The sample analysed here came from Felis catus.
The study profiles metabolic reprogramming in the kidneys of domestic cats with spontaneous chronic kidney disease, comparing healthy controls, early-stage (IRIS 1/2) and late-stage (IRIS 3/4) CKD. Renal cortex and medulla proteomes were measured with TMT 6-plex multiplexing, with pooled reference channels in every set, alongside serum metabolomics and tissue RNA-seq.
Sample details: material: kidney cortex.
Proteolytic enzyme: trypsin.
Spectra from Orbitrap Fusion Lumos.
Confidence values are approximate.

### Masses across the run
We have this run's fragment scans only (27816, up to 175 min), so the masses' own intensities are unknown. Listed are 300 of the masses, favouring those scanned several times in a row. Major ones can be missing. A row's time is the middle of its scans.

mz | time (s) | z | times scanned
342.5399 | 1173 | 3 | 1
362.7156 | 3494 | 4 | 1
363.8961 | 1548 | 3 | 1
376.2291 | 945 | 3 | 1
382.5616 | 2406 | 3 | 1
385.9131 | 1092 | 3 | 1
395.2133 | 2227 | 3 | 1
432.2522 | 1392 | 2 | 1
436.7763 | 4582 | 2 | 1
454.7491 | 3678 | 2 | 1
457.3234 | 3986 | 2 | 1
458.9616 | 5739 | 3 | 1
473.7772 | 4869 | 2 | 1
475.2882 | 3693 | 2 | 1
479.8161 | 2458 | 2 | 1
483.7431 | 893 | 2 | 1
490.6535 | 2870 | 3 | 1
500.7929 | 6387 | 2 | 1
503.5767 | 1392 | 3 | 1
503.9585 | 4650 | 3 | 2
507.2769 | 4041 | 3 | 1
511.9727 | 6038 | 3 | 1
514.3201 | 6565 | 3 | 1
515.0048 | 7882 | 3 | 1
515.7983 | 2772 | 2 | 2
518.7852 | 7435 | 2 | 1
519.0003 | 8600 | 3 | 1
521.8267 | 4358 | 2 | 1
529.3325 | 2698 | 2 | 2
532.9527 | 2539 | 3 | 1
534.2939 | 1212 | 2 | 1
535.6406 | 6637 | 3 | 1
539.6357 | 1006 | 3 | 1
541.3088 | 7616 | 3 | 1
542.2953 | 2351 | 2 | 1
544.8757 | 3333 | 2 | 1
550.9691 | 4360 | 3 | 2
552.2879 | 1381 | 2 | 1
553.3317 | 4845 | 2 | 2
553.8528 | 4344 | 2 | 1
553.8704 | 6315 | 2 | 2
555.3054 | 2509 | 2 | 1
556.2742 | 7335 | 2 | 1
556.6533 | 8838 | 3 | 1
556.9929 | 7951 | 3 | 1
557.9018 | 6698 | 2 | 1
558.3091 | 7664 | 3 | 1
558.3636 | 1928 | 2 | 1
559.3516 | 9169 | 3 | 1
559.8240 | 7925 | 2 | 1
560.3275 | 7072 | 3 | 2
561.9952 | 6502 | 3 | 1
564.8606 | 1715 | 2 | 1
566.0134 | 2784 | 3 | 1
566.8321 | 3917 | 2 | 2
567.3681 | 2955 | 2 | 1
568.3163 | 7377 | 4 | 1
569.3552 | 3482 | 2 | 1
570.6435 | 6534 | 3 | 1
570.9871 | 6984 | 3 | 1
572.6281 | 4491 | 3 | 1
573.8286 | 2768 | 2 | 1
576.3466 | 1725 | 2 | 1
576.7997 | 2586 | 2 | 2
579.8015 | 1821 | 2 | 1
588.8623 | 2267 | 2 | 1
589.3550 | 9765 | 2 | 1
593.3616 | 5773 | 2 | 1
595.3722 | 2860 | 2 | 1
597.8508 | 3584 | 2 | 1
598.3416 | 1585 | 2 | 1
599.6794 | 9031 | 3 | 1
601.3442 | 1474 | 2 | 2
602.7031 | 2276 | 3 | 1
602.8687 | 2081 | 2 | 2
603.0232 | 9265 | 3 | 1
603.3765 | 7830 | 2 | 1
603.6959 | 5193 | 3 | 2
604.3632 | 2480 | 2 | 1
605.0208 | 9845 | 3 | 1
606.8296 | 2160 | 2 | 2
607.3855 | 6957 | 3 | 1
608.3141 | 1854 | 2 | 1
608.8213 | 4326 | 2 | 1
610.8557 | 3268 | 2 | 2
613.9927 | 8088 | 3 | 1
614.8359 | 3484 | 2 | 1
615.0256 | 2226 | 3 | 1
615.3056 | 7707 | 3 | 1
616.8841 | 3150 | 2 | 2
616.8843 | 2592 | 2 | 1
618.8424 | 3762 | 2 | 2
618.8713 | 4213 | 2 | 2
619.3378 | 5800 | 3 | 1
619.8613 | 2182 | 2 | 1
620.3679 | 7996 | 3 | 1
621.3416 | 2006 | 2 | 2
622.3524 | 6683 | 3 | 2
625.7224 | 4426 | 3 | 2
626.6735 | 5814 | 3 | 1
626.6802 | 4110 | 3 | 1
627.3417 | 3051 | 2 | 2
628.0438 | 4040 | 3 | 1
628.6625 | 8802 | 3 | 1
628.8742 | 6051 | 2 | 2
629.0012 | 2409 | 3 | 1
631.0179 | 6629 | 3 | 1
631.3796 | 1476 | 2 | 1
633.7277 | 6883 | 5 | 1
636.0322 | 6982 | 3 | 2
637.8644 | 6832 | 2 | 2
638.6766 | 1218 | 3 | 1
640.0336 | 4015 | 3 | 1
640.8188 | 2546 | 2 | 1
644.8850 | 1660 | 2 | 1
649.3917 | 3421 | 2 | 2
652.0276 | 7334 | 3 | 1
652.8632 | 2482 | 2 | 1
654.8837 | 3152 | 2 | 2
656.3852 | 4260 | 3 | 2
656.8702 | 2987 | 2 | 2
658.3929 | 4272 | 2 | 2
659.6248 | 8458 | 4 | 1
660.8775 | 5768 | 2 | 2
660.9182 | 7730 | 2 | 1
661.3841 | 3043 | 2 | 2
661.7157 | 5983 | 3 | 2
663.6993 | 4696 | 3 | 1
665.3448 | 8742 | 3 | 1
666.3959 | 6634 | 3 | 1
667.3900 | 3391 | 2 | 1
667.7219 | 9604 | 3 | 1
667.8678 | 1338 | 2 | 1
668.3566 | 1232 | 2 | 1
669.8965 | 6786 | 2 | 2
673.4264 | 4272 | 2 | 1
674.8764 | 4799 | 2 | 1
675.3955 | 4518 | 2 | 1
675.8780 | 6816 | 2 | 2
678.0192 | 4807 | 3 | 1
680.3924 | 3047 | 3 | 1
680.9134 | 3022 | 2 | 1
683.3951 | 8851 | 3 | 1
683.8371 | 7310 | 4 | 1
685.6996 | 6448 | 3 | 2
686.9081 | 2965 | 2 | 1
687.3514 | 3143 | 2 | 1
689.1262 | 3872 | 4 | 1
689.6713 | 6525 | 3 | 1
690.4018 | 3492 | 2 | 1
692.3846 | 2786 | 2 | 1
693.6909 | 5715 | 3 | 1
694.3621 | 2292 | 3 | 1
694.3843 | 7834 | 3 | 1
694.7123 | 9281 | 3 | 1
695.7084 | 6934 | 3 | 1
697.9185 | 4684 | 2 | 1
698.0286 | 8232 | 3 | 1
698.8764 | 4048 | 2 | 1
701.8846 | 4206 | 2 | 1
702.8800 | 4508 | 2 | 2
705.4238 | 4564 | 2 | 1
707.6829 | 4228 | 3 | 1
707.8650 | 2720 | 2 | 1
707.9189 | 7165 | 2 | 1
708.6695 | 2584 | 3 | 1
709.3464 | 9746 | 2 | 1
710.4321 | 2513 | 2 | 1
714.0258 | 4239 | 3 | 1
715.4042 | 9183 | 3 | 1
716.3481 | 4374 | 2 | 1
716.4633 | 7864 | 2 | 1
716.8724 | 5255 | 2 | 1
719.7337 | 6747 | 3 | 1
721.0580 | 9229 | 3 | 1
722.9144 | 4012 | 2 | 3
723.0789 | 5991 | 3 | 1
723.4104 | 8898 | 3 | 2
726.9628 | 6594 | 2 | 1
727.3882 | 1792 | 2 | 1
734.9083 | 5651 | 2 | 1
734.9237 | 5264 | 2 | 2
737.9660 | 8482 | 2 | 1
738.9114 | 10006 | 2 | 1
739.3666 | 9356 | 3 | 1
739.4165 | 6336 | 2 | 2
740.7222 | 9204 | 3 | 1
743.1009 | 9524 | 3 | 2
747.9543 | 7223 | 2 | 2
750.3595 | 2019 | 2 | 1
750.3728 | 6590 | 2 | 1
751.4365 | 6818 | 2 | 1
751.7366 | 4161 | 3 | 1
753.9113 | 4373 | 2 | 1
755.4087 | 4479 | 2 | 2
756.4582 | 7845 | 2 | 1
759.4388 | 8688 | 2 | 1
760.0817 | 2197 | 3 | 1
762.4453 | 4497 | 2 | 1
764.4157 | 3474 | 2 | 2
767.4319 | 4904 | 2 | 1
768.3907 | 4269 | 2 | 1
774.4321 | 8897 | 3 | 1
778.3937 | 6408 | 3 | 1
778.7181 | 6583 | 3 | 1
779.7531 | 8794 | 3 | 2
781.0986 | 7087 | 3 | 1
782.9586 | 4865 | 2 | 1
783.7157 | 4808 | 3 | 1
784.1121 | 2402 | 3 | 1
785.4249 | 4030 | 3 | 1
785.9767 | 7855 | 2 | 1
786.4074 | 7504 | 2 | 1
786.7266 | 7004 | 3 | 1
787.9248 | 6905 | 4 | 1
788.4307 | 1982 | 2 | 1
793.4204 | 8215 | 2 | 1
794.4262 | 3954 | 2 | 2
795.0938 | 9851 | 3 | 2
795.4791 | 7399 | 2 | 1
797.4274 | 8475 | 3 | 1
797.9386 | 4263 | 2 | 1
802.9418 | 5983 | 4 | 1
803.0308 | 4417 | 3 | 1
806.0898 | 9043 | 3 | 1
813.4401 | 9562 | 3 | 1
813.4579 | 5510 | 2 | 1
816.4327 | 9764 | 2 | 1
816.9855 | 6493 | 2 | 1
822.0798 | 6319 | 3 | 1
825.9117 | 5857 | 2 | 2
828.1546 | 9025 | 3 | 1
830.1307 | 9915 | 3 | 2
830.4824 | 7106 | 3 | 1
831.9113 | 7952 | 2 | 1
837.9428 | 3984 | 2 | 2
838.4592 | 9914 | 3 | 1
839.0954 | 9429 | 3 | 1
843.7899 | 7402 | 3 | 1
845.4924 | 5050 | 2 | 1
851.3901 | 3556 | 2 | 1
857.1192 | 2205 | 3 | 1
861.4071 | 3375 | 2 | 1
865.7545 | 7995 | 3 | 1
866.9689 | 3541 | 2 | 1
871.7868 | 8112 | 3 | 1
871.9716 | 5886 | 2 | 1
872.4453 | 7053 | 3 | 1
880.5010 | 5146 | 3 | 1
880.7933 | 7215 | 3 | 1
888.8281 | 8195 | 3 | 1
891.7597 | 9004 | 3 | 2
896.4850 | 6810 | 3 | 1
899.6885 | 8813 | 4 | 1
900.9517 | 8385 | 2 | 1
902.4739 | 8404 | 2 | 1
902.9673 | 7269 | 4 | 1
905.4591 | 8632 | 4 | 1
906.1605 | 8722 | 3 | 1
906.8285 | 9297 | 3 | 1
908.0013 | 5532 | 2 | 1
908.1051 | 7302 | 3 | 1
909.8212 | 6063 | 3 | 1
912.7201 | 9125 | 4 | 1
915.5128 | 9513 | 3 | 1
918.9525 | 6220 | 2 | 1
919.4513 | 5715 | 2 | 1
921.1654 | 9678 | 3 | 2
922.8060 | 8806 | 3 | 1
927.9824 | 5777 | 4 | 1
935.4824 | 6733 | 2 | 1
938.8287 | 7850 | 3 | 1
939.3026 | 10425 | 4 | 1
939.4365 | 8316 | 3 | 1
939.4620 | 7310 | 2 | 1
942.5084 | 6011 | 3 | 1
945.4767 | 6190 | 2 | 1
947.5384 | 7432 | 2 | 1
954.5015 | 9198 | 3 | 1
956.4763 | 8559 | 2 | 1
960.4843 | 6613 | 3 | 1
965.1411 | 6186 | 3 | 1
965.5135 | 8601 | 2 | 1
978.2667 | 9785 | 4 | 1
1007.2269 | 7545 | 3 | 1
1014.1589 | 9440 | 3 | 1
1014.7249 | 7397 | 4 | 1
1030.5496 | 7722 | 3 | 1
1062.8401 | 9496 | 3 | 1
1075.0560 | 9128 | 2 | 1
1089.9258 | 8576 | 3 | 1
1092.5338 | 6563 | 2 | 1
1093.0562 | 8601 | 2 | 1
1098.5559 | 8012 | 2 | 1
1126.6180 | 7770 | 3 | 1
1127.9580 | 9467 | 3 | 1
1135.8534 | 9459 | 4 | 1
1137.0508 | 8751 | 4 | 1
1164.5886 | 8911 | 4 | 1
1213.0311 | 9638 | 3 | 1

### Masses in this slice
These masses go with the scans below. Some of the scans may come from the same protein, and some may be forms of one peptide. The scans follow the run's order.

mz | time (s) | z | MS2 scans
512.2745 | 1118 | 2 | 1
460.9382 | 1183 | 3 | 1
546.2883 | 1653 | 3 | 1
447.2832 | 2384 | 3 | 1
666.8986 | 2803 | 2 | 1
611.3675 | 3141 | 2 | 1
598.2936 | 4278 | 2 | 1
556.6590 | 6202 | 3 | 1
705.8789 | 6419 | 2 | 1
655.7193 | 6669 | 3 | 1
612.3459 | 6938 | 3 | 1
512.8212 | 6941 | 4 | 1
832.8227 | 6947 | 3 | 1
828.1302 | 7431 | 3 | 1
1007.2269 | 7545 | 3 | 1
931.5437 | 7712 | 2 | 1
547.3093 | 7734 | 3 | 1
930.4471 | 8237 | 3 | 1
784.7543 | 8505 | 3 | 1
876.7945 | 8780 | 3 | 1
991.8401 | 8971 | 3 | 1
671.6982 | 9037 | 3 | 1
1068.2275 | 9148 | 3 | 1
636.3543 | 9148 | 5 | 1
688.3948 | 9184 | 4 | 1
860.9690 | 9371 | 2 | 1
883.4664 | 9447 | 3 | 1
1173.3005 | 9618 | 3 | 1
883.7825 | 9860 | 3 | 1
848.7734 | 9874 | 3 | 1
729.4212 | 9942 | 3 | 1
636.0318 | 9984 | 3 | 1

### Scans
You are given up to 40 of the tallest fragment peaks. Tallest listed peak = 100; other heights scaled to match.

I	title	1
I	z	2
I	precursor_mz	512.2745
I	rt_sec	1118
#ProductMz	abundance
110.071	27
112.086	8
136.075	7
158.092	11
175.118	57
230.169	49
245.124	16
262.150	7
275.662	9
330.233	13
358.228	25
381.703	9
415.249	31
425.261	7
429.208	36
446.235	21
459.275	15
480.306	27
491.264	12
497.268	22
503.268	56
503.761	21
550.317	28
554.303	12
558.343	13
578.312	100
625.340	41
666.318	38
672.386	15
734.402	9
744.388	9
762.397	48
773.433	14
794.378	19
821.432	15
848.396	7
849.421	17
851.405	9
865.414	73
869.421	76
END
Assignment: (tmt)-QGYPSSR, 0.90
Protein: Glucosylceramidase beta 3 (gene/pseudogene) (GBA3, A0ABI7ZGT9)
Assigned peaks:
ion	m/z
y1 +R	175.118
y2 +S	262.150
y4 +PS	446.235
y6 +GY	666.318
b1 +(tmt)-Q	358.228
b2 +G	415.249
b3 +Y	578.312
b5 +PS	762.397
b6 +S	849.421
y1-NH3	158.092
y2-NH3	245.124
y4-NH3	429.208
b5-H2O	744.388
a1	330.233
a3	550.317
a5	734.402
a6	821.432
precursor-H2O^2+	503.268
precursor-NH3^2+	503.761
R-NH3 immonium	112.086
Y immonium	136.075
whole tag	230.169

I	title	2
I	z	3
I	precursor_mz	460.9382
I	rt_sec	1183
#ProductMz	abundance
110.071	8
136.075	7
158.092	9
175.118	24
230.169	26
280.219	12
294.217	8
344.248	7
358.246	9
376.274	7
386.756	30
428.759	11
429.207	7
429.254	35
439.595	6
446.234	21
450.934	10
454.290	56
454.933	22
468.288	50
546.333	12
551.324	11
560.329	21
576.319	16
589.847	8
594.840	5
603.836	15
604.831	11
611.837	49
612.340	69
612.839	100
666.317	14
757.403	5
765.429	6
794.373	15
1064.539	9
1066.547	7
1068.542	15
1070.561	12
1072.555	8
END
Relative to scan 1, the neutral mass is about 357.26 Da heavier. Recurring here: scan 1's y1, y4 and y6.
Assignment: (tmt)-K(tmt)QGYPSSR, 0.99
Protein: Glucosylceramidase beta 3 (gene/pseudogene) (GBA3, A0ABI7ZGT9)
Assigned peaks:
ion	m/z
y1 +R	175.118
y4 +PSS	446.234
y6 +GY	666.317
y7 +Q	794.373
b1^2+ +(tmt)-K(tmt)	294.217
b2^2+ +Q	358.246
b3^2+ +G	386.756
b4^2+ +Y	468.288
b6^2+ +PS	560.329
y1-NH3	158.092
y4-NH3	429.207
b6-H2O^2+	551.324
b7-H2O^2+	594.840
precursor-H2O^3+	454.933
Y immonium	136.075
whole tag	230.169

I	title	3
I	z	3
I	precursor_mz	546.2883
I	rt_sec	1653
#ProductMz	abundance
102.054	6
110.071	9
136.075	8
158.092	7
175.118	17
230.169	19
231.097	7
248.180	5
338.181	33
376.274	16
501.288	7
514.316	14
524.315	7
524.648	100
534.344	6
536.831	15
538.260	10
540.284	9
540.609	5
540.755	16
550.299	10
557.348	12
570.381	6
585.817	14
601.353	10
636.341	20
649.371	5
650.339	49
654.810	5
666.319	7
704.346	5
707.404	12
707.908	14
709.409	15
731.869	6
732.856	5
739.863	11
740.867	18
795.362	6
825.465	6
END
Assignment: (tmt)-VLDREEQAEYR, 0.99
Protein: Cadherin domain-containing protein (CDH16, A0ABI7W4K3)
Assigned peaks:
ion	m/z
y1 +R	175.118
y2 +Y	338.181
y4 +AE	538.260
y5 +Q	666.319
y6 +E	795.362
y8^2+ +RE	540.755
y10^2+ +LD	654.810
b3 +(tmt)-VLD	557.348
b7^2+	550.299
b8^2+ +A	585.817
b9^2+ +E	650.339
b10^2+ +Y	731.869
y1-NH3	158.092
b5-NH3	825.465
precursor-H2O^3+	540.284
precursor-NH3^3+	540.609
E immonium	102.054
Y immonium	136.075
whole tag	230.169

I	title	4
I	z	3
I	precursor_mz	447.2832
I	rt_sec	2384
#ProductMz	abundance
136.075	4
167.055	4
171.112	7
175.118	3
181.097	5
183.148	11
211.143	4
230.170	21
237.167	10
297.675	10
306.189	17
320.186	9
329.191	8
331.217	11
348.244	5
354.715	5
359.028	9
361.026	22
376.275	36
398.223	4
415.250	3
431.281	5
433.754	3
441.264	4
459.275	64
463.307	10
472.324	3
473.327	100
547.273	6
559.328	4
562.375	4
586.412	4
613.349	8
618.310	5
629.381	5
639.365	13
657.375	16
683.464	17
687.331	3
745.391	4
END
Assignment: (tmt)-TQPTPLPK(tmt), 0.99
Protein: Microtubule-associated protein (MAP4, A0ABI8AQJ9)
Assigned peaks:
ion	m/z
y1 +K(tmt)	376.275
y2 +P	473.327
y2^2+	237.167
y3 +L	586.412
y4 +P	683.464
b1 +(tmt)-T	331.217
b2 +Q	459.275
b4 +PT	657.375
b2-H2O	441.264
b4-H2O	639.365
a2	431.281
a4	629.381
int. PL-CO	183.148
int. PL	211.143
whole tag	230.170

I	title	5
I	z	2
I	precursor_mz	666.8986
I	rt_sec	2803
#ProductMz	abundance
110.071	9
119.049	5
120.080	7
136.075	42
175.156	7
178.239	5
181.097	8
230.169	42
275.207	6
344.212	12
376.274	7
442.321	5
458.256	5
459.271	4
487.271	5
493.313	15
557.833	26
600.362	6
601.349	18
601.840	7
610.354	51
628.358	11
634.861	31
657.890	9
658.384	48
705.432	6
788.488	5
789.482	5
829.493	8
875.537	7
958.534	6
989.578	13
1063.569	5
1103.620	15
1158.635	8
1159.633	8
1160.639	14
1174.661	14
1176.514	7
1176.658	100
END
Assignment: (tmt)-NNGLK(tmt)ESL, 0.99
Protein: Glucosylceramidase beta 3 (gene/pseudogene) (GBA3, A0ABI7ZGT9)
Assigned peaks:
ion	m/z
y4	705.432
y6 +GL	875.537
y7 +N	989.578
b1 +(tmt)-N	344.212
b2 +N	458.256
b4 +GL	628.358
b5^2+ +K(tmt)	493.313
b6^2+ +E	557.833
b7^2+ +S	601.349
b4-H2O	610.354
a4	600.362
precursor-H2O^2+	657.890
precursor-NH3^2+	658.384
whole tag	230.169

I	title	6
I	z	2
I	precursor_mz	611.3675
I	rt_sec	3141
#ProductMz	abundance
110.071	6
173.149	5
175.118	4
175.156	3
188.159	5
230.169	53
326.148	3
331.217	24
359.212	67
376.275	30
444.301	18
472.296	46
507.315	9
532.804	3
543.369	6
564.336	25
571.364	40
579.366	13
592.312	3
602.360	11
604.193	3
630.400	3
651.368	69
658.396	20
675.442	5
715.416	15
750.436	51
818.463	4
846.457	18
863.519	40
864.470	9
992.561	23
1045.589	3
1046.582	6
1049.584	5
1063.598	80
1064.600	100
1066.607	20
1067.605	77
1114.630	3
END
Assignment: (tmt)-EIVSGMK(tmt), 0.99
Protein: Rho GDP-dissociation inhibitor 1 (ARHGDIA, A0ABI7YR66)
Assigned peaks:
ion	m/z
y1 +K(tmt)	376.275
y2 +M	507.315
y3 +G	564.336
y4 +S	651.368
y5 +V	750.436
y6 +I	863.519
b1 +(tmt)-E	359.212
b2 +I	472.296
b3 +V	571.364
b4 +S	658.396
b5 +G	715.416
b6 +M	846.457
a1	331.217
a2	444.301
a3	543.369
a4	630.400
a6	818.463
precursor-H2O^2+	602.360
whole tag	230.169

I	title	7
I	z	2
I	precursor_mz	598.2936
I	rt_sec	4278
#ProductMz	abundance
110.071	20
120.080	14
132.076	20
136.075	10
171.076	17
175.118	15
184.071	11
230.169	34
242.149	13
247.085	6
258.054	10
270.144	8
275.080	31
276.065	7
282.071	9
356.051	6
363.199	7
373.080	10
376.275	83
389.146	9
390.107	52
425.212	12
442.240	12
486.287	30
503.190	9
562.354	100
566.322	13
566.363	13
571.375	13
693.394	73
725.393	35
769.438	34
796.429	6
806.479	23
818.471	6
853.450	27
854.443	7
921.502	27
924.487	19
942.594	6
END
Assignment: NC(cam)DLMWK(tmt), 0.98
Protein: Dihydropteridine reductase (QDPR, A0ABI7Z0V0)
Assigned peaks:
ion	m/z
y1 +K(tmt)	376.275
y2 +W	562.354
y3 +M	693.394
y4 +L	806.479
y5 +D	921.502
b2 +NC(cam)	275.080
b3 +D	390.107
b4 +L	503.190
b2-NH3	258.054
b3-NH3	373.080
a2	247.085
int. C(cam)D	276.065
int. C(cam)DL	389.146
whole tag	230.169

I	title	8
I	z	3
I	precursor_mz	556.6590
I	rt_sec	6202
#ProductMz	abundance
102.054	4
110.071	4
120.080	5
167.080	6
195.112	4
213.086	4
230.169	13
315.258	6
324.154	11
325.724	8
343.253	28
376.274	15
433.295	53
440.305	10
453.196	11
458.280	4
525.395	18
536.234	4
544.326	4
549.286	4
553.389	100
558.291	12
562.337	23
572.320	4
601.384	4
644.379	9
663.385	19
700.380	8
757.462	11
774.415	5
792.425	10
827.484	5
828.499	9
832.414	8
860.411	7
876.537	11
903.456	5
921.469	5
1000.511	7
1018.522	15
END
Assignment: (tmt)-LPLPPEETEGK(tmt), 0.99
Protein: Cadherin domain-containing protein (CDH16, A0ABI7W4K3)
Assigned peaks:
ion	m/z
y1 +K(tmt)	376.274
y2 +G	433.295
y3 +E	562.337
y4 +T	663.385
y5 +E	792.425
y6 +E	921.469
y7 +P	1018.522
y8^2+ +P	558.291
b1 +(tmt)-L	343.253
b2 +P	440.305
b3 +L	553.389
b6 +PPE	876.537
y3-H2O	544.326
y5-H2O	774.415
y6-H2O	903.456
y7-H2O	1000.511
y8-H2O^2+	549.286
a1	315.258
a3	525.395
int. PP	195.112
int. PPE	324.154
int. PPEE	453.196
E immonium	102.054
whole tag	230.169

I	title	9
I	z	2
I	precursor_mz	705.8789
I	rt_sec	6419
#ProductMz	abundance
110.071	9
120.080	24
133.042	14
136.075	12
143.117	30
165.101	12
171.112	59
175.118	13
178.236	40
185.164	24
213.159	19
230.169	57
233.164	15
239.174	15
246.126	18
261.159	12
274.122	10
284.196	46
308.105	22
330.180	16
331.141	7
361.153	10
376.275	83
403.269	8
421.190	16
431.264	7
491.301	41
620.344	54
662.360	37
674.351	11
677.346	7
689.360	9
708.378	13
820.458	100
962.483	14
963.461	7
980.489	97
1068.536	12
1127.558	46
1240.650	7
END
Assignment: AVLFC(cam)LSEDK(tmt), 0.99
Protein: ADF-H domain-containing protein (MANF, A0ABI7ZQ15)
Assigned peaks:
ion	m/z
y1 +K(tmt)	376.275
y2 +D	491.301
y3 +E	620.344
y5 +LS	820.458
y6 +C(cam)	980.489
y7 +F	1127.558
y8 +L	1240.650
b2 +AV	171.112
b3 +L	284.196
b4 +F	431.264
y4-H2O	689.360
y6-H2O	962.483
y6-NH3	963.461
a2	143.117
a4	403.269
int. VL-CO	185.164
int. VL	213.159
int. LF-CO	233.164
int. C(cam)L-CO	246.126
int. LF	261.159
int. C(cam)L	274.122
int. FC(cam)	308.105
int. C(cam)LS	361.153
int. LFC(cam)	421.190
F immonium	120.080
C(cam) immonium	133.042
whole tag	230.169

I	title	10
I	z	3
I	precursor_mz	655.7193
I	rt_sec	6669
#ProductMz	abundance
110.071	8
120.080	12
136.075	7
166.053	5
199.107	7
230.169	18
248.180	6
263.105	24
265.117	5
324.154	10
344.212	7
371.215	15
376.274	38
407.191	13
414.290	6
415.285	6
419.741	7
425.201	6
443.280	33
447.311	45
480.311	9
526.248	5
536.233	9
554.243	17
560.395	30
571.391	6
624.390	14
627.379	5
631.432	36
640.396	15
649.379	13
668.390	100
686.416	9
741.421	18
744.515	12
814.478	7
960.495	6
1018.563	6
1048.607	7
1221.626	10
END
Assignment: (tmt)-NVPQPPETEIALAK(tmt), 0.99
Protein: Microtubule-associated protein (MAP4, A0ABI8AQJ9)
Assigned peaks:
ion	m/z
y1 +K(tmt)	376.274
y2 +A	447.311
y3 +L	560.395
y4 +A	631.432
y5 +I	744.515
y10^2+	649.379
b1 +(tmt)-N	344.212
b2 +V	443.280
b4 +PQ	668.390
b9	1221.626
a2	415.285
a4	640.396
int. PPE	324.154
int. PPET	425.201
int. PPETE	554.243
whole tag	230.169

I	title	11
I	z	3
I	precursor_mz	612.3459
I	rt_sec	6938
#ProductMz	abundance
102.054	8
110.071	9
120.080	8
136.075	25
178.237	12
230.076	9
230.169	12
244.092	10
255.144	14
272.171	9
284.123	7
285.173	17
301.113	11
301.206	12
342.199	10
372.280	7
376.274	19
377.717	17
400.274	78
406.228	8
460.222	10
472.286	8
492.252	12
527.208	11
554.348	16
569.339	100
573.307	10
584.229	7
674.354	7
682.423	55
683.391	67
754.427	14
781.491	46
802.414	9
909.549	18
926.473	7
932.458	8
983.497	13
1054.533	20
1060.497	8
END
Assignment: (tmt)-AVPGEAGDGAVLPSLPR, 0.99
Protein: Regulator of microtubule dynamics protein 3 (RMDN3, A0ABI7XJ25)
Assigned peaks:
ion	m/z
y2 +PR	272.171
y4 +SL	472.286
y5 +P	569.339
y5^2+	285.173
y6 +L	682.423
y7 +V	781.491
y9 +GA	909.549
b1 +(tmt)-A	301.206
b2 +V	400.274
b4 +PG	554.348
b5 +E	683.391
b6 +A	754.427
b8 +GD	926.473
b9 +G	983.497
b10 +A	1054.533
y2-NH3	255.144
a2	372.280
int. GDG	230.076
int. AGD	244.092
int. PGE	284.123
int. AGDG	301.113
int. PGEAGD	527.208
E immonium	102.054
whole tag	230.169

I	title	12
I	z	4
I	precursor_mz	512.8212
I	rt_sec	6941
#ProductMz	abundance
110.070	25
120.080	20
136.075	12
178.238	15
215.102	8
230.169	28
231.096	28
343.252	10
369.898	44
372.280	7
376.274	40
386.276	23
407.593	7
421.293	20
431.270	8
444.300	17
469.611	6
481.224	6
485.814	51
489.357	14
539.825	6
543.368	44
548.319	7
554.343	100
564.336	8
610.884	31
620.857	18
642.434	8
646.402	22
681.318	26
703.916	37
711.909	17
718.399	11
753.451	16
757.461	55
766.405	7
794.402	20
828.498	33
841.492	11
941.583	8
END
Assignment: (tmt)-ITVVDALHEIPVRK(tmt), 0.99
Protein: Insulin like growth factor binding protein 7 (IGFBP7, A0ABI7VZ35)
Assigned peaks:
ion	m/z
y1 +K(tmt)	376.274
y5^2+	421.293
y6^2+ +E	485.814
y7^2+ +H	554.343
y7^3+	369.898
y8^2+ +L	610.884
y8^3+	407.593
y9^2+ +A	646.402
y9^3+	431.270
y10^2+ +D	703.916
y10^3+	469.611
y11^2+ +V	753.451
b1 +(tmt)-I	343.252
b2 +T	444.300
b3 +V	543.368
b4 +V	642.434
b5 +D	757.461
b6 +A	828.498
b7 +L	941.583
b8^2+ +H	539.825
int. VD	215.102
H immonium	110.070
whole tag	230.169

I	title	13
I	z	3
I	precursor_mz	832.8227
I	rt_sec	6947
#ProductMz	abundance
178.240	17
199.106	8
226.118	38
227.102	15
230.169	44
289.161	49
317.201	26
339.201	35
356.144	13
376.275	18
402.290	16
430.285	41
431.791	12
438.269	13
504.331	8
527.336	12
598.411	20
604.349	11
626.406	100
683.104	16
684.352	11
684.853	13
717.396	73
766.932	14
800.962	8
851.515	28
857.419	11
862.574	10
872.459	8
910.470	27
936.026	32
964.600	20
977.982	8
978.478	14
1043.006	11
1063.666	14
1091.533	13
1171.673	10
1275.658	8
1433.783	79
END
Assignment: (tmt)-SLPVPQLVPETEDEK(tmt)K(tmt), 0.99
Protein: HotDog ACOT-type domain-containing protein (ACOT7, A0ABI8AFG7)
Assigned peaks:
ion	m/z
y1 +K(tmt)	376.275
y3 +EK(tmt)	862.574
y3^2+	431.791
y6^2+ +TED	604.349
y8 +PE	1433.783
y8^2+	717.396
y9^2+ +V	766.932
y12^2+ +PQL	936.026
b1 +(tmt)-S	317.201
b2 +L	430.285
b3 +P	527.336
b4 +V	626.406
b6 +PQ	851.515
b7 +L	964.600
b8 +V	1063.666
a2	402.290
a4	598.411
int. PE-CO	199.106
int. PQ	226.118
int. PE	227.102
int. PQL	339.201
int. VPQL	438.269
whole tag	230.169

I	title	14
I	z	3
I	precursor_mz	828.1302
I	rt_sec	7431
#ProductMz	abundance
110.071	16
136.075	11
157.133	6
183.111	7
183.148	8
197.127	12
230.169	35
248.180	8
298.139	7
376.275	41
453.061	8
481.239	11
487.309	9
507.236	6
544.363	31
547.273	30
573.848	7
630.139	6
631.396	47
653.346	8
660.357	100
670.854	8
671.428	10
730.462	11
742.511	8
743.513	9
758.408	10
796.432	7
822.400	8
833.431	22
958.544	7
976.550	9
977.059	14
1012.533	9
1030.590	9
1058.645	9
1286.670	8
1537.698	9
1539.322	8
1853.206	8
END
Assignment: (tmt)-DMALPPGTQVTLANNVSPAK(tmt), 0.90
Protein: Microtubule-associated protein (MAP4, A0ABI8AQJ9)
Assigned peaks:
ion	m/z
y1 +K(tmt)	376.275
y3 +PA	544.363
y4 +S	631.396
y5 +V	730.462
y7 +NN	958.544
b3 +(tmt)-DMA	547.273
b4 +L	660.357
b8	1012.533
int. PPGTQ	481.239
whole tag	230.169

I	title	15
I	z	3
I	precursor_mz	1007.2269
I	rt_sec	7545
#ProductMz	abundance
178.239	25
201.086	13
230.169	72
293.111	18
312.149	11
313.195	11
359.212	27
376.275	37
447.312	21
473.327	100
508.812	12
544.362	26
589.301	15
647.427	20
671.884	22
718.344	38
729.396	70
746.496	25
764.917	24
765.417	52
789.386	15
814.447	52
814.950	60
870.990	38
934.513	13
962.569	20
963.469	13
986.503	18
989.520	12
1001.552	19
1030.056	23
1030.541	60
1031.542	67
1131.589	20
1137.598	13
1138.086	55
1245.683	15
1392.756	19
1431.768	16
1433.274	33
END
Assignment: (tmt)-ETEEAPVK(tmt)DAVLSTETDVSLAK(tmt), 0.99
Protein: Microtubule-associated protein (MAP4, A0ABI8AQJ9)
Assigned peaks:
ion	m/z
y1 +K(tmt)	376.275
y2 +A	447.312
y4 +SL	647.427
y5 +V	746.496
y7 +TD	962.569
b1 +(tmt)-E	359.212
b3 +TE	589.301
b4 +E	718.344
b5 +A	789.386
b8^2+ +PVK(tmt)	671.884
b9^2+ +D	729.396
b10^2+ +A	764.917
b11^2+ +V	814.447
b12^2+ +L	870.990
b17^2+	1137.598
precursor-NH3^3+	1001.552
whole tag	230.169
b11^2+ M+1	814.950

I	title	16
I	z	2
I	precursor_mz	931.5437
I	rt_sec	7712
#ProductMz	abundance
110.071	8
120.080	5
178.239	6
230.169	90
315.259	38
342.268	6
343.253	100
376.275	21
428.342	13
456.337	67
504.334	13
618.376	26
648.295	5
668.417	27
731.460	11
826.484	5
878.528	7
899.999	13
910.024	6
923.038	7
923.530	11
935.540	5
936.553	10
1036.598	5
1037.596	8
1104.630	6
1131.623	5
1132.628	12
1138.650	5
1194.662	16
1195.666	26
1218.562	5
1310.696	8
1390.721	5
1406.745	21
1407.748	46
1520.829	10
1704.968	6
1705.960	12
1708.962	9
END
Assignment: (tmt)-LLPDGTTGFINQK(tmt), 0.99
Protein: Glucosylceramidase beta 3 (gene/pseudogene) (GBA3, A0ABI7ZGT9)
Assigned peaks:
ion	m/z
y1 +K(tmt)	376.275
y2 +Q	504.334
y3 +N	618.376
y4 +I	731.460
y5 +F	878.528
y7 +TG	1036.598
y9 +GT	1194.662
y11 +PD	1406.745
b1 +(tmt)-L	343.253
b2 +L	456.337
b4 +PD	668.417
b6 +GT	826.484
b9 +TGF	1131.623
a1	315.259
a2	428.342
F immonium	120.080
whole tag	230.169

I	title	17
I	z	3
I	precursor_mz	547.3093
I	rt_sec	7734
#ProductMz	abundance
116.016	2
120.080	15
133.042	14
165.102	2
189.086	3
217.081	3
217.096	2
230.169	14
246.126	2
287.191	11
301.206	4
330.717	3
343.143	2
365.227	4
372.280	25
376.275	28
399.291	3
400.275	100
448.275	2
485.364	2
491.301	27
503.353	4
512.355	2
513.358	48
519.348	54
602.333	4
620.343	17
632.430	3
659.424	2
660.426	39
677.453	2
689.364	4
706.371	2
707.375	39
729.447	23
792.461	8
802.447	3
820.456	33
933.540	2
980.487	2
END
Against scan 9, the neutral mass is about 229.16 Da heavier. Recurring here: scan 9's y1, y2, y3 and y6. Moved by the same mass: that scan's b2 to 400.275, b3 to 513.358, b4 to 660.426.
Assignment: (tmt)-AVLFC(cam)LSEDK(tmt), 0.99
Protein: ADF-H domain-containing protein (MANF, A0ABI7ZQ15)
Assigned peaks:
ion	m/z
y1 +K(tmt)	376.275
y2 +D	491.301
y3 +E	620.343
y4 +S	707.375
y6 +C(cam)L	980.487
b1 +(tmt)-A	301.206
b2 +V	400.275
b3 +L	513.358
b4 +F	660.426
b5 +C(cam)	820.456
b6 +L	933.540
y3-H2O	602.333
y4-H2O	689.364
b5-H2O	802.447
a2	372.280
a3	485.364
a4	632.430
a5	792.461
int. SE-CO	189.086
int. SE	217.081
F immonium	120.080
C(cam) immonium	133.042
whole tag	230.169

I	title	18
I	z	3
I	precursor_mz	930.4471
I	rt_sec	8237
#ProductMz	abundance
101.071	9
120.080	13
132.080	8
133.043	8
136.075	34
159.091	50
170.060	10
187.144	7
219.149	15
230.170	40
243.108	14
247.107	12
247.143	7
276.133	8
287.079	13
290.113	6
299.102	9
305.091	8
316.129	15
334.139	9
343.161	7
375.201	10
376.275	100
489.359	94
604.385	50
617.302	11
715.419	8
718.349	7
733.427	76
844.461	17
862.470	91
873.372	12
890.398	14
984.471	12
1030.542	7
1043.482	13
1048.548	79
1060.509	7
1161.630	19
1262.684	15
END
Assignment: VFQNQTGDVAC(cam)GSYTLWEEDLK(tmt), 0.99
Protein: Glucosylceramidase beta 3 (gene/pseudogene) (GBA3, A0ABI7ZGT9)
Assigned peaks:
ion	m/z
y1 +K(tmt)	376.275
y2 +L	489.359
y3 +D	604.385
y4 +E	733.427
y5 +E	862.470
y6 +W	1048.548
y7 +L	1161.630
y8 +T	1262.684
b2 +VF	247.143
b3 +Q	375.201
b5 +NQ	617.302
b6 +T	718.349
b8 +GD	890.398
b10 +VA	1060.509
y4-H2O	715.419
y5-H2O	844.461
y6-H2O	1030.542
b8-NH3	873.372
b10-NH3	1043.482
a2	219.149
int. QN	243.108
int. FQ	276.133
int. C(cam)GS-H2O	287.079
int. C(cam)GS	305.091
int. WE	316.129
int. GDVA	343.161
Q immonium	101.071
F immonium	120.080
C(cam) immonium	133.043
Y immonium	136.075
W immonium	159.091
whole tag	230.170

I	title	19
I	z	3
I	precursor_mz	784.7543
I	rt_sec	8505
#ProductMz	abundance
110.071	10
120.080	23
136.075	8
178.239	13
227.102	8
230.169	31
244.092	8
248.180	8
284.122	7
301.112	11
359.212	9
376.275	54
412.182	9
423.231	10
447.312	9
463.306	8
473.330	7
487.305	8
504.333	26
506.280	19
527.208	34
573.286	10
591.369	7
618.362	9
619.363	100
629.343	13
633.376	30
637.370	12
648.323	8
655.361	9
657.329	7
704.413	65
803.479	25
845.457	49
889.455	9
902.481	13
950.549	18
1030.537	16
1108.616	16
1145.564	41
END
Assignment: (tmt)-EFLPEGQDVSAFVAEQK(tmt), 0.99
Protein: Eukaryotic translation initiation factor 4 gamma 1 (EIF4G1, A0ABI7YJP0)
Assigned peaks:
ion	m/z
y1 +K(tmt)	376.275
y2 +Q	504.333
y3 +E	633.376
y4 +A	704.413
y5 +V	803.479
y6 +F	950.549
y8 +SA	1108.616
b1 +(tmt)-E	359.212
b2 +F	506.280
b3 +L	619.363
b5 +PE	845.457
b6 +G	902.481
b7 +Q	1030.537
b8 +D	1145.564
y2-NH3	487.305
a3	591.369
int. PE	227.102
int. QD	244.092
int. PEG	284.122
int. GQD	301.112
int. PEGQ	412.182
int. PEGQD	527.208
F immonium	120.080
whole tag	230.169

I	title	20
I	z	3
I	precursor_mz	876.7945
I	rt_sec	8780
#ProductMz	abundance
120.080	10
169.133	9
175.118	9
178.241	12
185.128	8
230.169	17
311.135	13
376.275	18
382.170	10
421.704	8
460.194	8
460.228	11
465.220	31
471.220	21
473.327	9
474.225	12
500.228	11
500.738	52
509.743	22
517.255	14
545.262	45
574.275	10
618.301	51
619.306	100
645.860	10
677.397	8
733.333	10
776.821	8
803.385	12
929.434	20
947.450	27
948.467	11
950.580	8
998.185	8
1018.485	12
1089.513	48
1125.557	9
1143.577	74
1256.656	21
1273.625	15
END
Assignment: (tmt)-NSGMPSGSAAIAVLPVTLDTPMNR, 0.99
Protein: Dihydropteridine reductase (QDPR, A0ABI7Z0V0)
Assigned peaks:
ion	m/z
y1 +R	175.118
y4 +PMN	517.255
y5 +T	618.301
y6 +D	733.333
y8^2+ +TL	474.225
y10 +PV	1143.577
y11 +L	1256.656
b4	619.306
b6 +PS	803.385
b8 +GS	947.450
b9 +A	1018.485
b10 +A	1089.513
b12 +IA	1273.625
y4-NH3	500.228
y8-H2O^2+	465.220
y10-H2O	1125.557
b8-H2O	929.434
int. AI	185.128
int. PSGSAA	471.220
whole tag	230.169

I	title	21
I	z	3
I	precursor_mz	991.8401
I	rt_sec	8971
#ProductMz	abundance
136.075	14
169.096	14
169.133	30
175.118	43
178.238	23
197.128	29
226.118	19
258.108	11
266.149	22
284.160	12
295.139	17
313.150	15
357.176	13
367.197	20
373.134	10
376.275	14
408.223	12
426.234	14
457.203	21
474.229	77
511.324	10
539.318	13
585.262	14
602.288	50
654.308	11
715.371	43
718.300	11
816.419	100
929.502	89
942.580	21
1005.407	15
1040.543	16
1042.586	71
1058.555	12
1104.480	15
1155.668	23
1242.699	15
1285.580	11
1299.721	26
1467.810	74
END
Assignment: LDQESYEASVPVSTPAGSLLLTIQPSDR, 0.90
Protein: Cadherin domain-containing protein (CDH16, A0ABI7W4K3)
Assigned peaks:
ion	m/z
y1 +R	175.118
y4 +PSD	474.229
y5 +Q	602.288
y6 +I	715.371
y7 +T	816.419
y8 +L	929.502
y9 +L	1042.586
y10 +L	1155.668
y11 +S	1242.699
y12 +G	1299.721
y14 +PA	1467.810
b3 +LDQ	357.176
y4-NH3	457.203
y5-NH3	585.262
b6-H2O	718.300
b9-H2O	1005.407
b10-H2O	1104.480
int. PA	169.096
int. VP-CO	169.133
int. VP	197.128
int. QP	226.118
int. QE	258.108
int. SVP-H2O	266.149
int. SVP	284.160
int. QPS-H2O	295.139
int. QPS	313.150
int. DQE	373.134
int. IQPS	426.234
int. PAGSLL	539.318
Y immonium	136.075

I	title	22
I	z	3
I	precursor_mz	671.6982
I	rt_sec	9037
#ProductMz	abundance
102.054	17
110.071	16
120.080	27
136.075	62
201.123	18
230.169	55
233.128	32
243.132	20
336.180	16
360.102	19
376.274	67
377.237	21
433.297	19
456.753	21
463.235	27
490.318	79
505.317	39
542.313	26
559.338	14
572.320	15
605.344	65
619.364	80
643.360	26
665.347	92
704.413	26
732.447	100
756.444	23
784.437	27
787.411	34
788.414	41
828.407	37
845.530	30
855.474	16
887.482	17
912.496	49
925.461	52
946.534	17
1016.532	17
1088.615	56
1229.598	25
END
Assignment: (tmt)-FLEILAGDPYC(cam)EK(tmt), 0.99
Protein: Biotinidase (BTD, A0ABI7ZYL9)
Assigned peaks:
ion	m/z
y1 +K(tmt)	376.274
y2 +E	505.317
y3 +C(cam)	665.347
y4 +Y	828.407
y5 +P	925.461
y5^2+	463.235
b1 +(tmt)-F	377.237
b2 +L	490.318
b3 +E	619.364
b4 +I	732.447
b5 +L	845.530
b8 +AGD	1088.615
int. LE	243.132
E immonium	102.054
F immonium	120.080
Y immonium	136.075
whole tag	230.169

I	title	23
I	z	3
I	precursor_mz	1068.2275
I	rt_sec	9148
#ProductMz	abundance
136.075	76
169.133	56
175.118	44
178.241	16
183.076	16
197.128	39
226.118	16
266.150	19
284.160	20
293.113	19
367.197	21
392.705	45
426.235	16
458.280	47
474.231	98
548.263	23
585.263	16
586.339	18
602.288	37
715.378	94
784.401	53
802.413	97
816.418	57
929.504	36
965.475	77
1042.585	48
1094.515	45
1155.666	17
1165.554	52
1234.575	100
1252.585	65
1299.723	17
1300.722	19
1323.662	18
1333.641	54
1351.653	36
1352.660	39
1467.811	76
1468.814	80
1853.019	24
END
Relative to scan 21, the neutral mass is about 229.16 Da heavier. Recurring here: that scan's y4, y5, y7, y8, y9, y10, y12 and y14. Shifted by that mass: that scan's b3 to 586.339.
Assignment: (tmt)-LDQESYEASVPVSTPAGSLLLTIQPSDR, 0.99
Protein: Cadherin domain-containing protein (CDH16, A0ABI7W4K3)
Assigned peaks:
ion	m/z
y1 +R	175.118
y4 +PSD	474.231
y5 +Q	602.288
y7 +TI	816.418
y8 +L	929.504
y9 +L	1042.585
y10 +L	1155.666
y12 +GS	1299.723
y14 +PA	1467.811
b2 +(tmt)-LD	458.280
b3 +Q	586.339
b4 +E	715.378
b5 +S	802.413
b6 +Y	965.475
b7 +E	1094.515
b8 +A	1165.554
b9 +S	1252.585
b10 +V	1351.653
y5-NH3	585.263
b5-H2O	784.401
b9-H2O	1234.575
b10-H2O	1333.641
a10	1323.662
int. VP-CO	169.133
int. VP	197.128
int. QP	226.118
int. SVP-H2O	266.150
int. SVP	284.160
int. YE	293.113
int. IQPS	426.235
Y immonium	136.075
y12 M+1	1300.722
b10 M+1	1352.660
y14 M+1	1468.814

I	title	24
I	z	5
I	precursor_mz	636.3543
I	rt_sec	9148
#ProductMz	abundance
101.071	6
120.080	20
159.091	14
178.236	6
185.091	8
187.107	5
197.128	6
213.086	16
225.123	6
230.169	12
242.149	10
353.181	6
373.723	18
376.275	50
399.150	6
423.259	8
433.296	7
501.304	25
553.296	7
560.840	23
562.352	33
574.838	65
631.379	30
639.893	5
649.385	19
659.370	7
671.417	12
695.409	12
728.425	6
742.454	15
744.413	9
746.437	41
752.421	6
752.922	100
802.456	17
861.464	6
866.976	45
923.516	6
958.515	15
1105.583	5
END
Assignment: (tmt)-K(tmt)EEVGFLQDVELQVFPDPSWK(tmt), 0.99
Protein: Glucosylceramidase beta 3 (gene/pseudogene) (GBA3, A0ABI7ZGT9)
Assigned peaks:
ion	m/z
y1 +K(tmt)	376.275
y2 +W	562.352
y3 +S	649.385
y4 +P	746.437
y4^2+	373.723
y5 +D	861.464
y6 +P	958.515
y7 +F	1105.583
y7^2+	553.296
b3^2+ +(tmt)-K(tmt)EE	423.259
b5^2+ +VG	501.304
b6^2+ +F	574.838
b7^2+ +L	631.379
b8^2+ +Q	695.409
b9^2+ +D	752.922
b10^2+ +V	802.456
b11^2+ +E	866.976
b12^2+ +L	923.516
y4-H2O	728.425
b9-NH3^2+	744.413
int. PS	185.091
int. PD	213.086
int. LQ	242.149
Q immonium	101.071
F immonium	120.080
W immonium	159.091
whole tag	230.169

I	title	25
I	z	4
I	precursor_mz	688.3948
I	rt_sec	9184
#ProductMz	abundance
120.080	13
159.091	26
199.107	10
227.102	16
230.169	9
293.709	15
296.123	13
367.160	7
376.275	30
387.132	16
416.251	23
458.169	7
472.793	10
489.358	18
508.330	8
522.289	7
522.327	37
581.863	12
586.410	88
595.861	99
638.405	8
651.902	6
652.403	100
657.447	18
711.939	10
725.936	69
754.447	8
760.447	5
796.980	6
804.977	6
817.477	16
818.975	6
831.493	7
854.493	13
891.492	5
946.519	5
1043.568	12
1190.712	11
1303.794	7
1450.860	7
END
Assignment: (tmt)-K(tmt)EDLVFIFWAPEC(cam)APLK(tmt), 0.99
Protein: ADF-H domain-containing protein (MANF, A0ABI7ZQ15)
Assigned peaks:
ion	m/z
y1 +K(tmt)	376.275
y2 +L	489.358
y3 +P	586.410
y3^2+	293.709
y4 +A	657.447
y5 +C(cam)	817.477
y6 +E	946.519
y7 +P	1043.568
y7^2+	522.289
b3 +(tmt)-K(tmt)ED	831.493
b3^2+	416.251
b4^2+ +L	472.793
b5^2+ +V	522.327
b6 +F	1190.712
b6^2+	595.861
b7 +I	1303.794
b7^2+	652.403
b8 +F	1450.860
b8^2+	725.936
b9^2+ +W	818.975
b10^2+ +A	854.493
int. PE-CO	199.107
int. PE	227.102
int. PEC(cam)	387.132
int. APEC(cam)	458.169
F immonium	120.080
W immonium	159.091
whole tag	230.169

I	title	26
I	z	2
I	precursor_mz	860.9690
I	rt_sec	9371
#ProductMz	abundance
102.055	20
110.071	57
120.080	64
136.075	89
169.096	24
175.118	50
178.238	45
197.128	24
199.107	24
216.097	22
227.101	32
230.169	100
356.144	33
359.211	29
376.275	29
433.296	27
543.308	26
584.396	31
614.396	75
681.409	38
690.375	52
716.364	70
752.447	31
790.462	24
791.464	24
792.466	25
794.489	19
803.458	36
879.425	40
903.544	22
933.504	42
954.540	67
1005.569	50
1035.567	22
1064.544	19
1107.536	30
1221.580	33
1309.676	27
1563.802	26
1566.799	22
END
Assignment: (tmt)-ELEDYIDNLLVR, 0.99
Protein: RAB11 family interacting protein 1 (RAB11FIP1, A0ABI7XWJ8)
Assigned peaks:
ion	m/z
y1 +R	175.118
y5	614.396
y8 +YID	1005.569
b1 +(tmt)-E	359.211
b4 +LED	716.364
b5 +Y	879.425
b7 +ID	1107.536
b8 +N	1221.580
E immonium	102.055
Y immonium	136.075
whole tag	230.169

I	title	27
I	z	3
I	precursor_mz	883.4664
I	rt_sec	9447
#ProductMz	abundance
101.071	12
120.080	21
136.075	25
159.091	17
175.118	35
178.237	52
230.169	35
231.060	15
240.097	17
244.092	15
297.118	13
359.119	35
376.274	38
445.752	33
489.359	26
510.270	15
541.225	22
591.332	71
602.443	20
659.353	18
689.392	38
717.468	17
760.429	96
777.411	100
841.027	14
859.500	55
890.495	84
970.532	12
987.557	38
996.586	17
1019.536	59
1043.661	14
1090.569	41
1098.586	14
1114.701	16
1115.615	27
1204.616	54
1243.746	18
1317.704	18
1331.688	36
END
Assignment: (tmt)-VFDWIEANLSEQQVASNTLVR, 0.99
Protein: Eukaryotic translation initiation factor 4 gamma 1 (EIF4G1, A0ABI7YJP0)
Assigned peaks:
ion	m/z
y1 +R	175.118
y6	689.392
y7 +A	760.429
y8 +V	859.500
y9 +Q	987.557
y10 +Q	1115.615
y12 +SE	1331.688
b3 +(tmt)-VFD	591.332
b4 +W	777.411
b5 +I	890.495
b6 +E	1019.536
b7 +A	1090.569
b8 +N	1204.616
b9 +L	1317.704
y9-NH3	970.532
y10-NH3	1098.586
Q immonium	101.071
F immonium	120.080
W immonium	159.091
whole tag	230.169

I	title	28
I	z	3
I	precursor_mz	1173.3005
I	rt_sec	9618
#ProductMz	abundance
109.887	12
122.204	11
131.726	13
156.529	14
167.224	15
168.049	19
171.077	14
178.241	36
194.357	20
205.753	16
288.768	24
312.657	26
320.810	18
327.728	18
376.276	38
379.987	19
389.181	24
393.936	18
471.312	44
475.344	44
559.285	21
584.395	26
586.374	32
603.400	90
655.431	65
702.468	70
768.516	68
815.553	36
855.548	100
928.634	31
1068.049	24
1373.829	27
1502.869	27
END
Assignment: (tmt)-LGALALSPEGSTSLDQDMEGPYQLLVQVK(tmt), 0.90
Protein: Cadherin domain-containing protein (CDH16, A0ABI7W4K3)
Assigned peaks:
ion	m/z
y1 +K(tmt)	376.276
y2 +V	475.344
y3 +Q	603.400
y4 +V	702.468
y5 +L	815.553
y6 +L	928.634
y10	1373.829
y11 +E	1502.869
b3 +(tmt)-LGA	471.312
b4 +L	584.395
b5 +A	655.431
b6 +L	768.516
b7 +S	855.548
y3-NH3	586.374
int. PYQ	389.181

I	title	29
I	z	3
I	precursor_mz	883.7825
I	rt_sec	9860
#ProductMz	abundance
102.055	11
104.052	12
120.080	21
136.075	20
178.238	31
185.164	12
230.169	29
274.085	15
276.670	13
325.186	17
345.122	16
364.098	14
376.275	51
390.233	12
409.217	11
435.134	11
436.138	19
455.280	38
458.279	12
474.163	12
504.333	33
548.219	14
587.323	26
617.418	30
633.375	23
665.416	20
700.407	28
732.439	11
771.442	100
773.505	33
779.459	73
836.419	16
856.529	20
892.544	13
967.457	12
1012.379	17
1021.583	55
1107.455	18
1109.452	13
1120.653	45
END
Assignment: (tmt)-GPAPLNLEVPSYEFTGDDMVIVG, 0.90
Protein: Cytochrome b-c1 complex subunit Rieske, mitochondrial (UQCRFS1, A0ABI7W692)
Assigned peaks:
ion	m/z
b3 +(tmt)-GPA	455.280
b5 +PL	665.416
b6 +N	779.459
b7 +L	892.544
b8 +E	1021.583
b9 +V	1120.653
int. PLN	325.186
E immonium	102.055
M immonium	104.052
F immonium	120.080
Y immonium	136.075
whole tag	230.169

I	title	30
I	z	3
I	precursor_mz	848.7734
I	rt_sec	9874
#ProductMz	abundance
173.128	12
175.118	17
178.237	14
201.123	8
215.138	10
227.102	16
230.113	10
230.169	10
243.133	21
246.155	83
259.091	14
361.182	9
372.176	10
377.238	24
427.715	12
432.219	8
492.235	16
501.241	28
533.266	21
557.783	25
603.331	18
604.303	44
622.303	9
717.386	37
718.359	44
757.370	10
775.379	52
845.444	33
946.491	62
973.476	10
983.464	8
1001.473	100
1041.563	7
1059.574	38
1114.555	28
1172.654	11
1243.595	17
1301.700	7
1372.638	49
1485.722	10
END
Assignment: (tmt)-FPEDGPELEEILTQLATADAR, 0.99
Protein: Dipeptidyl aminopeptidase III (P3H1, A0ABI8ASH2)
Assigned peaks:
ion	m/z
y1 +R	175.118
y2 +A	246.155
y3 +D	361.182
y4 +A	432.219
y5 +T	533.266
y6 +A	604.303
y7 +L	717.386
y8 +Q	845.444
y9 +T	946.491
y10 +L	1059.574
y11 +I	1172.654
y12 +E	1301.700
b1 +(tmt)-F	377.238
b3 +PE	603.331
b4 +D	718.359
b5 +G	775.379
b7 +PE	1001.473
b8 +L	1114.555
b9 +E	1243.595
b10 +E	1372.638
b11 +I	1485.722
y10-H2O	1041.563
b5-H2O	757.370
b7-H2O	983.464
a7	973.476
int. LT	215.138
int. PE	227.102
int. TQ	230.113
int. EL	243.133
int. EE	259.091
int. ELE	372.176
whole tag	230.169

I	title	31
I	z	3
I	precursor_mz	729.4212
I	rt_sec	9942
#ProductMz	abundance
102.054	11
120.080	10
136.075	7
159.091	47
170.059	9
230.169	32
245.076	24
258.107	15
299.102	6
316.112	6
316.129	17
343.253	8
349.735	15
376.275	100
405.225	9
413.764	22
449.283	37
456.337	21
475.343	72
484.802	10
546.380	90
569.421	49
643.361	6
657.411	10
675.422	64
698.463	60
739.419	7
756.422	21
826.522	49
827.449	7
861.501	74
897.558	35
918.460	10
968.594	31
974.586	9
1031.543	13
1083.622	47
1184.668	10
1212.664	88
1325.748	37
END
Assignment: (tmt)-LLLEQAADEIWEAVK(tmt), 0.99
Protein: Ubiquitin-like modifier-activating enzyme ATG7 (CPT2, A0ABI7XJM3)
Assigned peaks:
ion	m/z
y1 +K(tmt)	376.275
y2 +V	475.343
y3 +A	546.380
y4 +E	675.422
y5 +W	861.501
y6 +I	974.586
b1 +(tmt)-L	343.253
b2 +L	456.337
b3 +L	569.421
b4 +E	698.463
b5 +Q	826.522
b6 +A	897.558
b7 +A	968.594
b8 +D	1083.622
b9 +E	1212.664
b10 +I	1325.748
y4-H2O	657.411
a9	1184.668
int. DE	245.076
int. EQ	258.107
int. ADE	316.112
int. WE	316.129
E immonium	102.054
W immonium	159.091
whole tag	230.169

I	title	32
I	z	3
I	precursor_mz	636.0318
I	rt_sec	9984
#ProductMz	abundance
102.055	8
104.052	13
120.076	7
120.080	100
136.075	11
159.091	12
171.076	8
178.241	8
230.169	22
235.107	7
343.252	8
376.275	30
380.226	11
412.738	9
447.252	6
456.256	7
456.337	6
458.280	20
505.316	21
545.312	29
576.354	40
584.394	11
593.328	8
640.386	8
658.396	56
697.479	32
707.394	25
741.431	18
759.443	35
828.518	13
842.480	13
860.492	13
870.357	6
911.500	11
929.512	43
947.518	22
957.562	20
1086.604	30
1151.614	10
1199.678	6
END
Assignment: (tmt)-LIQLMEEIMAEK(tmt), 0.99
Protein: RNA helicase (DDX17, A0ABI7YED6)
Assigned peaks:
ion	m/z
y1 +K(tmt)	376.275
y2 +E	505.316
y3 +A	576.354
y4 +M	707.394
b1 +(tmt)-L	343.252
b2 +I	456.337
b3 +Q	584.394
b4 +L	697.479
b5 +M	828.518
b6 +E	957.562
b7 +E	1086.604
b8 +I	1199.678
E immonium	102.055
M immonium	104.052
whole tag	230.169

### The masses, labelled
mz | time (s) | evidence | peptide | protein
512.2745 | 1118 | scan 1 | (tmt)-QGYPSSR | GBA3
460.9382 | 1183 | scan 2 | (tmt)-K(tmt)QGYPSSR | GBA3
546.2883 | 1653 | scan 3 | (tmt)-VLDREEQAEYR | CDH16
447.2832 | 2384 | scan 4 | (tmt)-TQPTPLPK(tmt) | MAP4
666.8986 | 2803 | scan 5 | (tmt)-NNGLK(tmt)ESL | GBA3
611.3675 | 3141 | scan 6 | (tmt)-EIVSGMK(tmt) | ARHGDIA
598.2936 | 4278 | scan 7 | NC(cam)DLMWK(tmt) | QDPR
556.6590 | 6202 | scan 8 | (tmt)-LPLPPEETEGK(tmt) | CDH16
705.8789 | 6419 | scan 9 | AVLFC(cam)LSEDK(tmt) | MANF
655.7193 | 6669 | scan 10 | (tmt)-NVPQPPETEIALAK(tmt) | MAP4
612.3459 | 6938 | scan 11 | (tmt)-AVPGEAGDGAVLPSLPR | RMDN3
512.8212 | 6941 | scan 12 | (tmt)-ITVVDALHEIPVRK(tmt) | IGFBP7
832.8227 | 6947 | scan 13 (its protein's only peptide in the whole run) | (tmt)-SLPVPQLVPETEDEK(tmt)K(tmt) | ACOT7 (rests on one peptide)
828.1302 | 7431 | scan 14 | (tmt)-DMALPPGTQVTLANNVSPAK(tmt) | MAP4
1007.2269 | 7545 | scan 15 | (tmt)-ETEEAPVK(tmt)DAVLSTETDVSLAK(tmt) | MAP4
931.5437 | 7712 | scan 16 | (tmt)-LLPDGTTGFINQK(tmt) | GBA3
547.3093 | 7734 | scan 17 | (tmt)-AVLFC(cam)LSEDK(tmt) | MANF
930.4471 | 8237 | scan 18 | VFQNQTGDVAC(cam)GSYTLWEEDLK(tmt) | GBA3
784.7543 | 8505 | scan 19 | (tmt)-EFLPEGQDVSAFVAEQK(tmt) | EIF4G1
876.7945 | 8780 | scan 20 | (tmt)-NSGMPSGSAAIAVLPVTLDTPMNR | QDPR
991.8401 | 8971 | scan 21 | LDQESYEASVPVSTPAGSLLLTIQPSDR | CDH16
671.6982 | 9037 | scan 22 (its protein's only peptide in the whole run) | (tmt)-FLEILAGDPYC(cam)EK(tmt) | BTD (rests on one peptide)
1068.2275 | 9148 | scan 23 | (tmt)-LDQESYEASVPVSTPAGSLLLTIQPSDR | CDH16
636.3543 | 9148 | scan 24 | (tmt)-K(tmt)EEVGFLQDVELQVFPDPSWK(tmt) | GBA3
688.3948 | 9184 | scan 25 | (tmt)-K(tmt)EDLVFIFWAPEC(cam)APLK(tmt) | MANF
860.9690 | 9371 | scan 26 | (tmt)-ELEDYIDNLLVR | RAB11FIP1
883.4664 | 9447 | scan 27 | (tmt)-VFDWIEANLSEQQVASNTLVR | EIF4G1
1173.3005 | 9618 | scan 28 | (tmt)-LGALALSPEGSTSLDQDMEGPYQLLVQVK(tmt) | CDH16
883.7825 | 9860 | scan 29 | (tmt)-GPAPLNLEVPSYEFTGDDMVIVG | UQCRFS1
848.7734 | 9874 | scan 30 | (tmt)-FPEDGPELEEILTQLATADAR | P3H1
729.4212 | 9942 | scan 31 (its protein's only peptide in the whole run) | (tmt)-LLLEQAADEIWEAVK(tmt) | CPT2 (rests on one peptide)
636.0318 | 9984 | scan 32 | (tmt)-LIQLMEEIMAEK(tmt) | DDX17

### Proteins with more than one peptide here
- Scans 1, 2, 5, 16, 18 and 24: 6 peptides of Glucosylceramidase beta 3 (gene/pseudogene) (GBA3, A0ABI7ZGT9). These scans cover residues 43-64, 83-95, 278-285, 321-341 and 462-469 of its 469 residues.
- Scans 3, 8, 21, 23 and 28: 4 peptides of Cadherin domain-containing protein (CDH16, A0ABI7W4K3). These scans cover residues 44-54, 83-93, 186-214 and 564-591 of its 829 residues.
- Scans 4, 10, 14 and 15: 4 peptides of Microtubule-associated protein (MAP4, A0ABI8AQJ9). These scans cover residues 314-335, 524-557 and 1826-1833 of its 2258 residues.
- Scans 7 and 20: 2 peptides of Dihydropteridine reductase (QDPR, A0ABI7Z0V0). These scans cover residues 101-107 and 166-189 of its 242 residues.
- Scans 9, 17 and 25: 2 peptides of ADF-H domain-containing protein (MANF, A0ABI7ZQ15). These scans cover residues 79-88 and 140-156 of its 210 residues.
- Scans 19 and 27: 2 peptides of Eukaryotic translation initiation factor 4 gamma 1 (EIF4G1, A0ABI7YJP0). These scans cover residues 1415-1431 and 1470-1490 of its 1610 residues.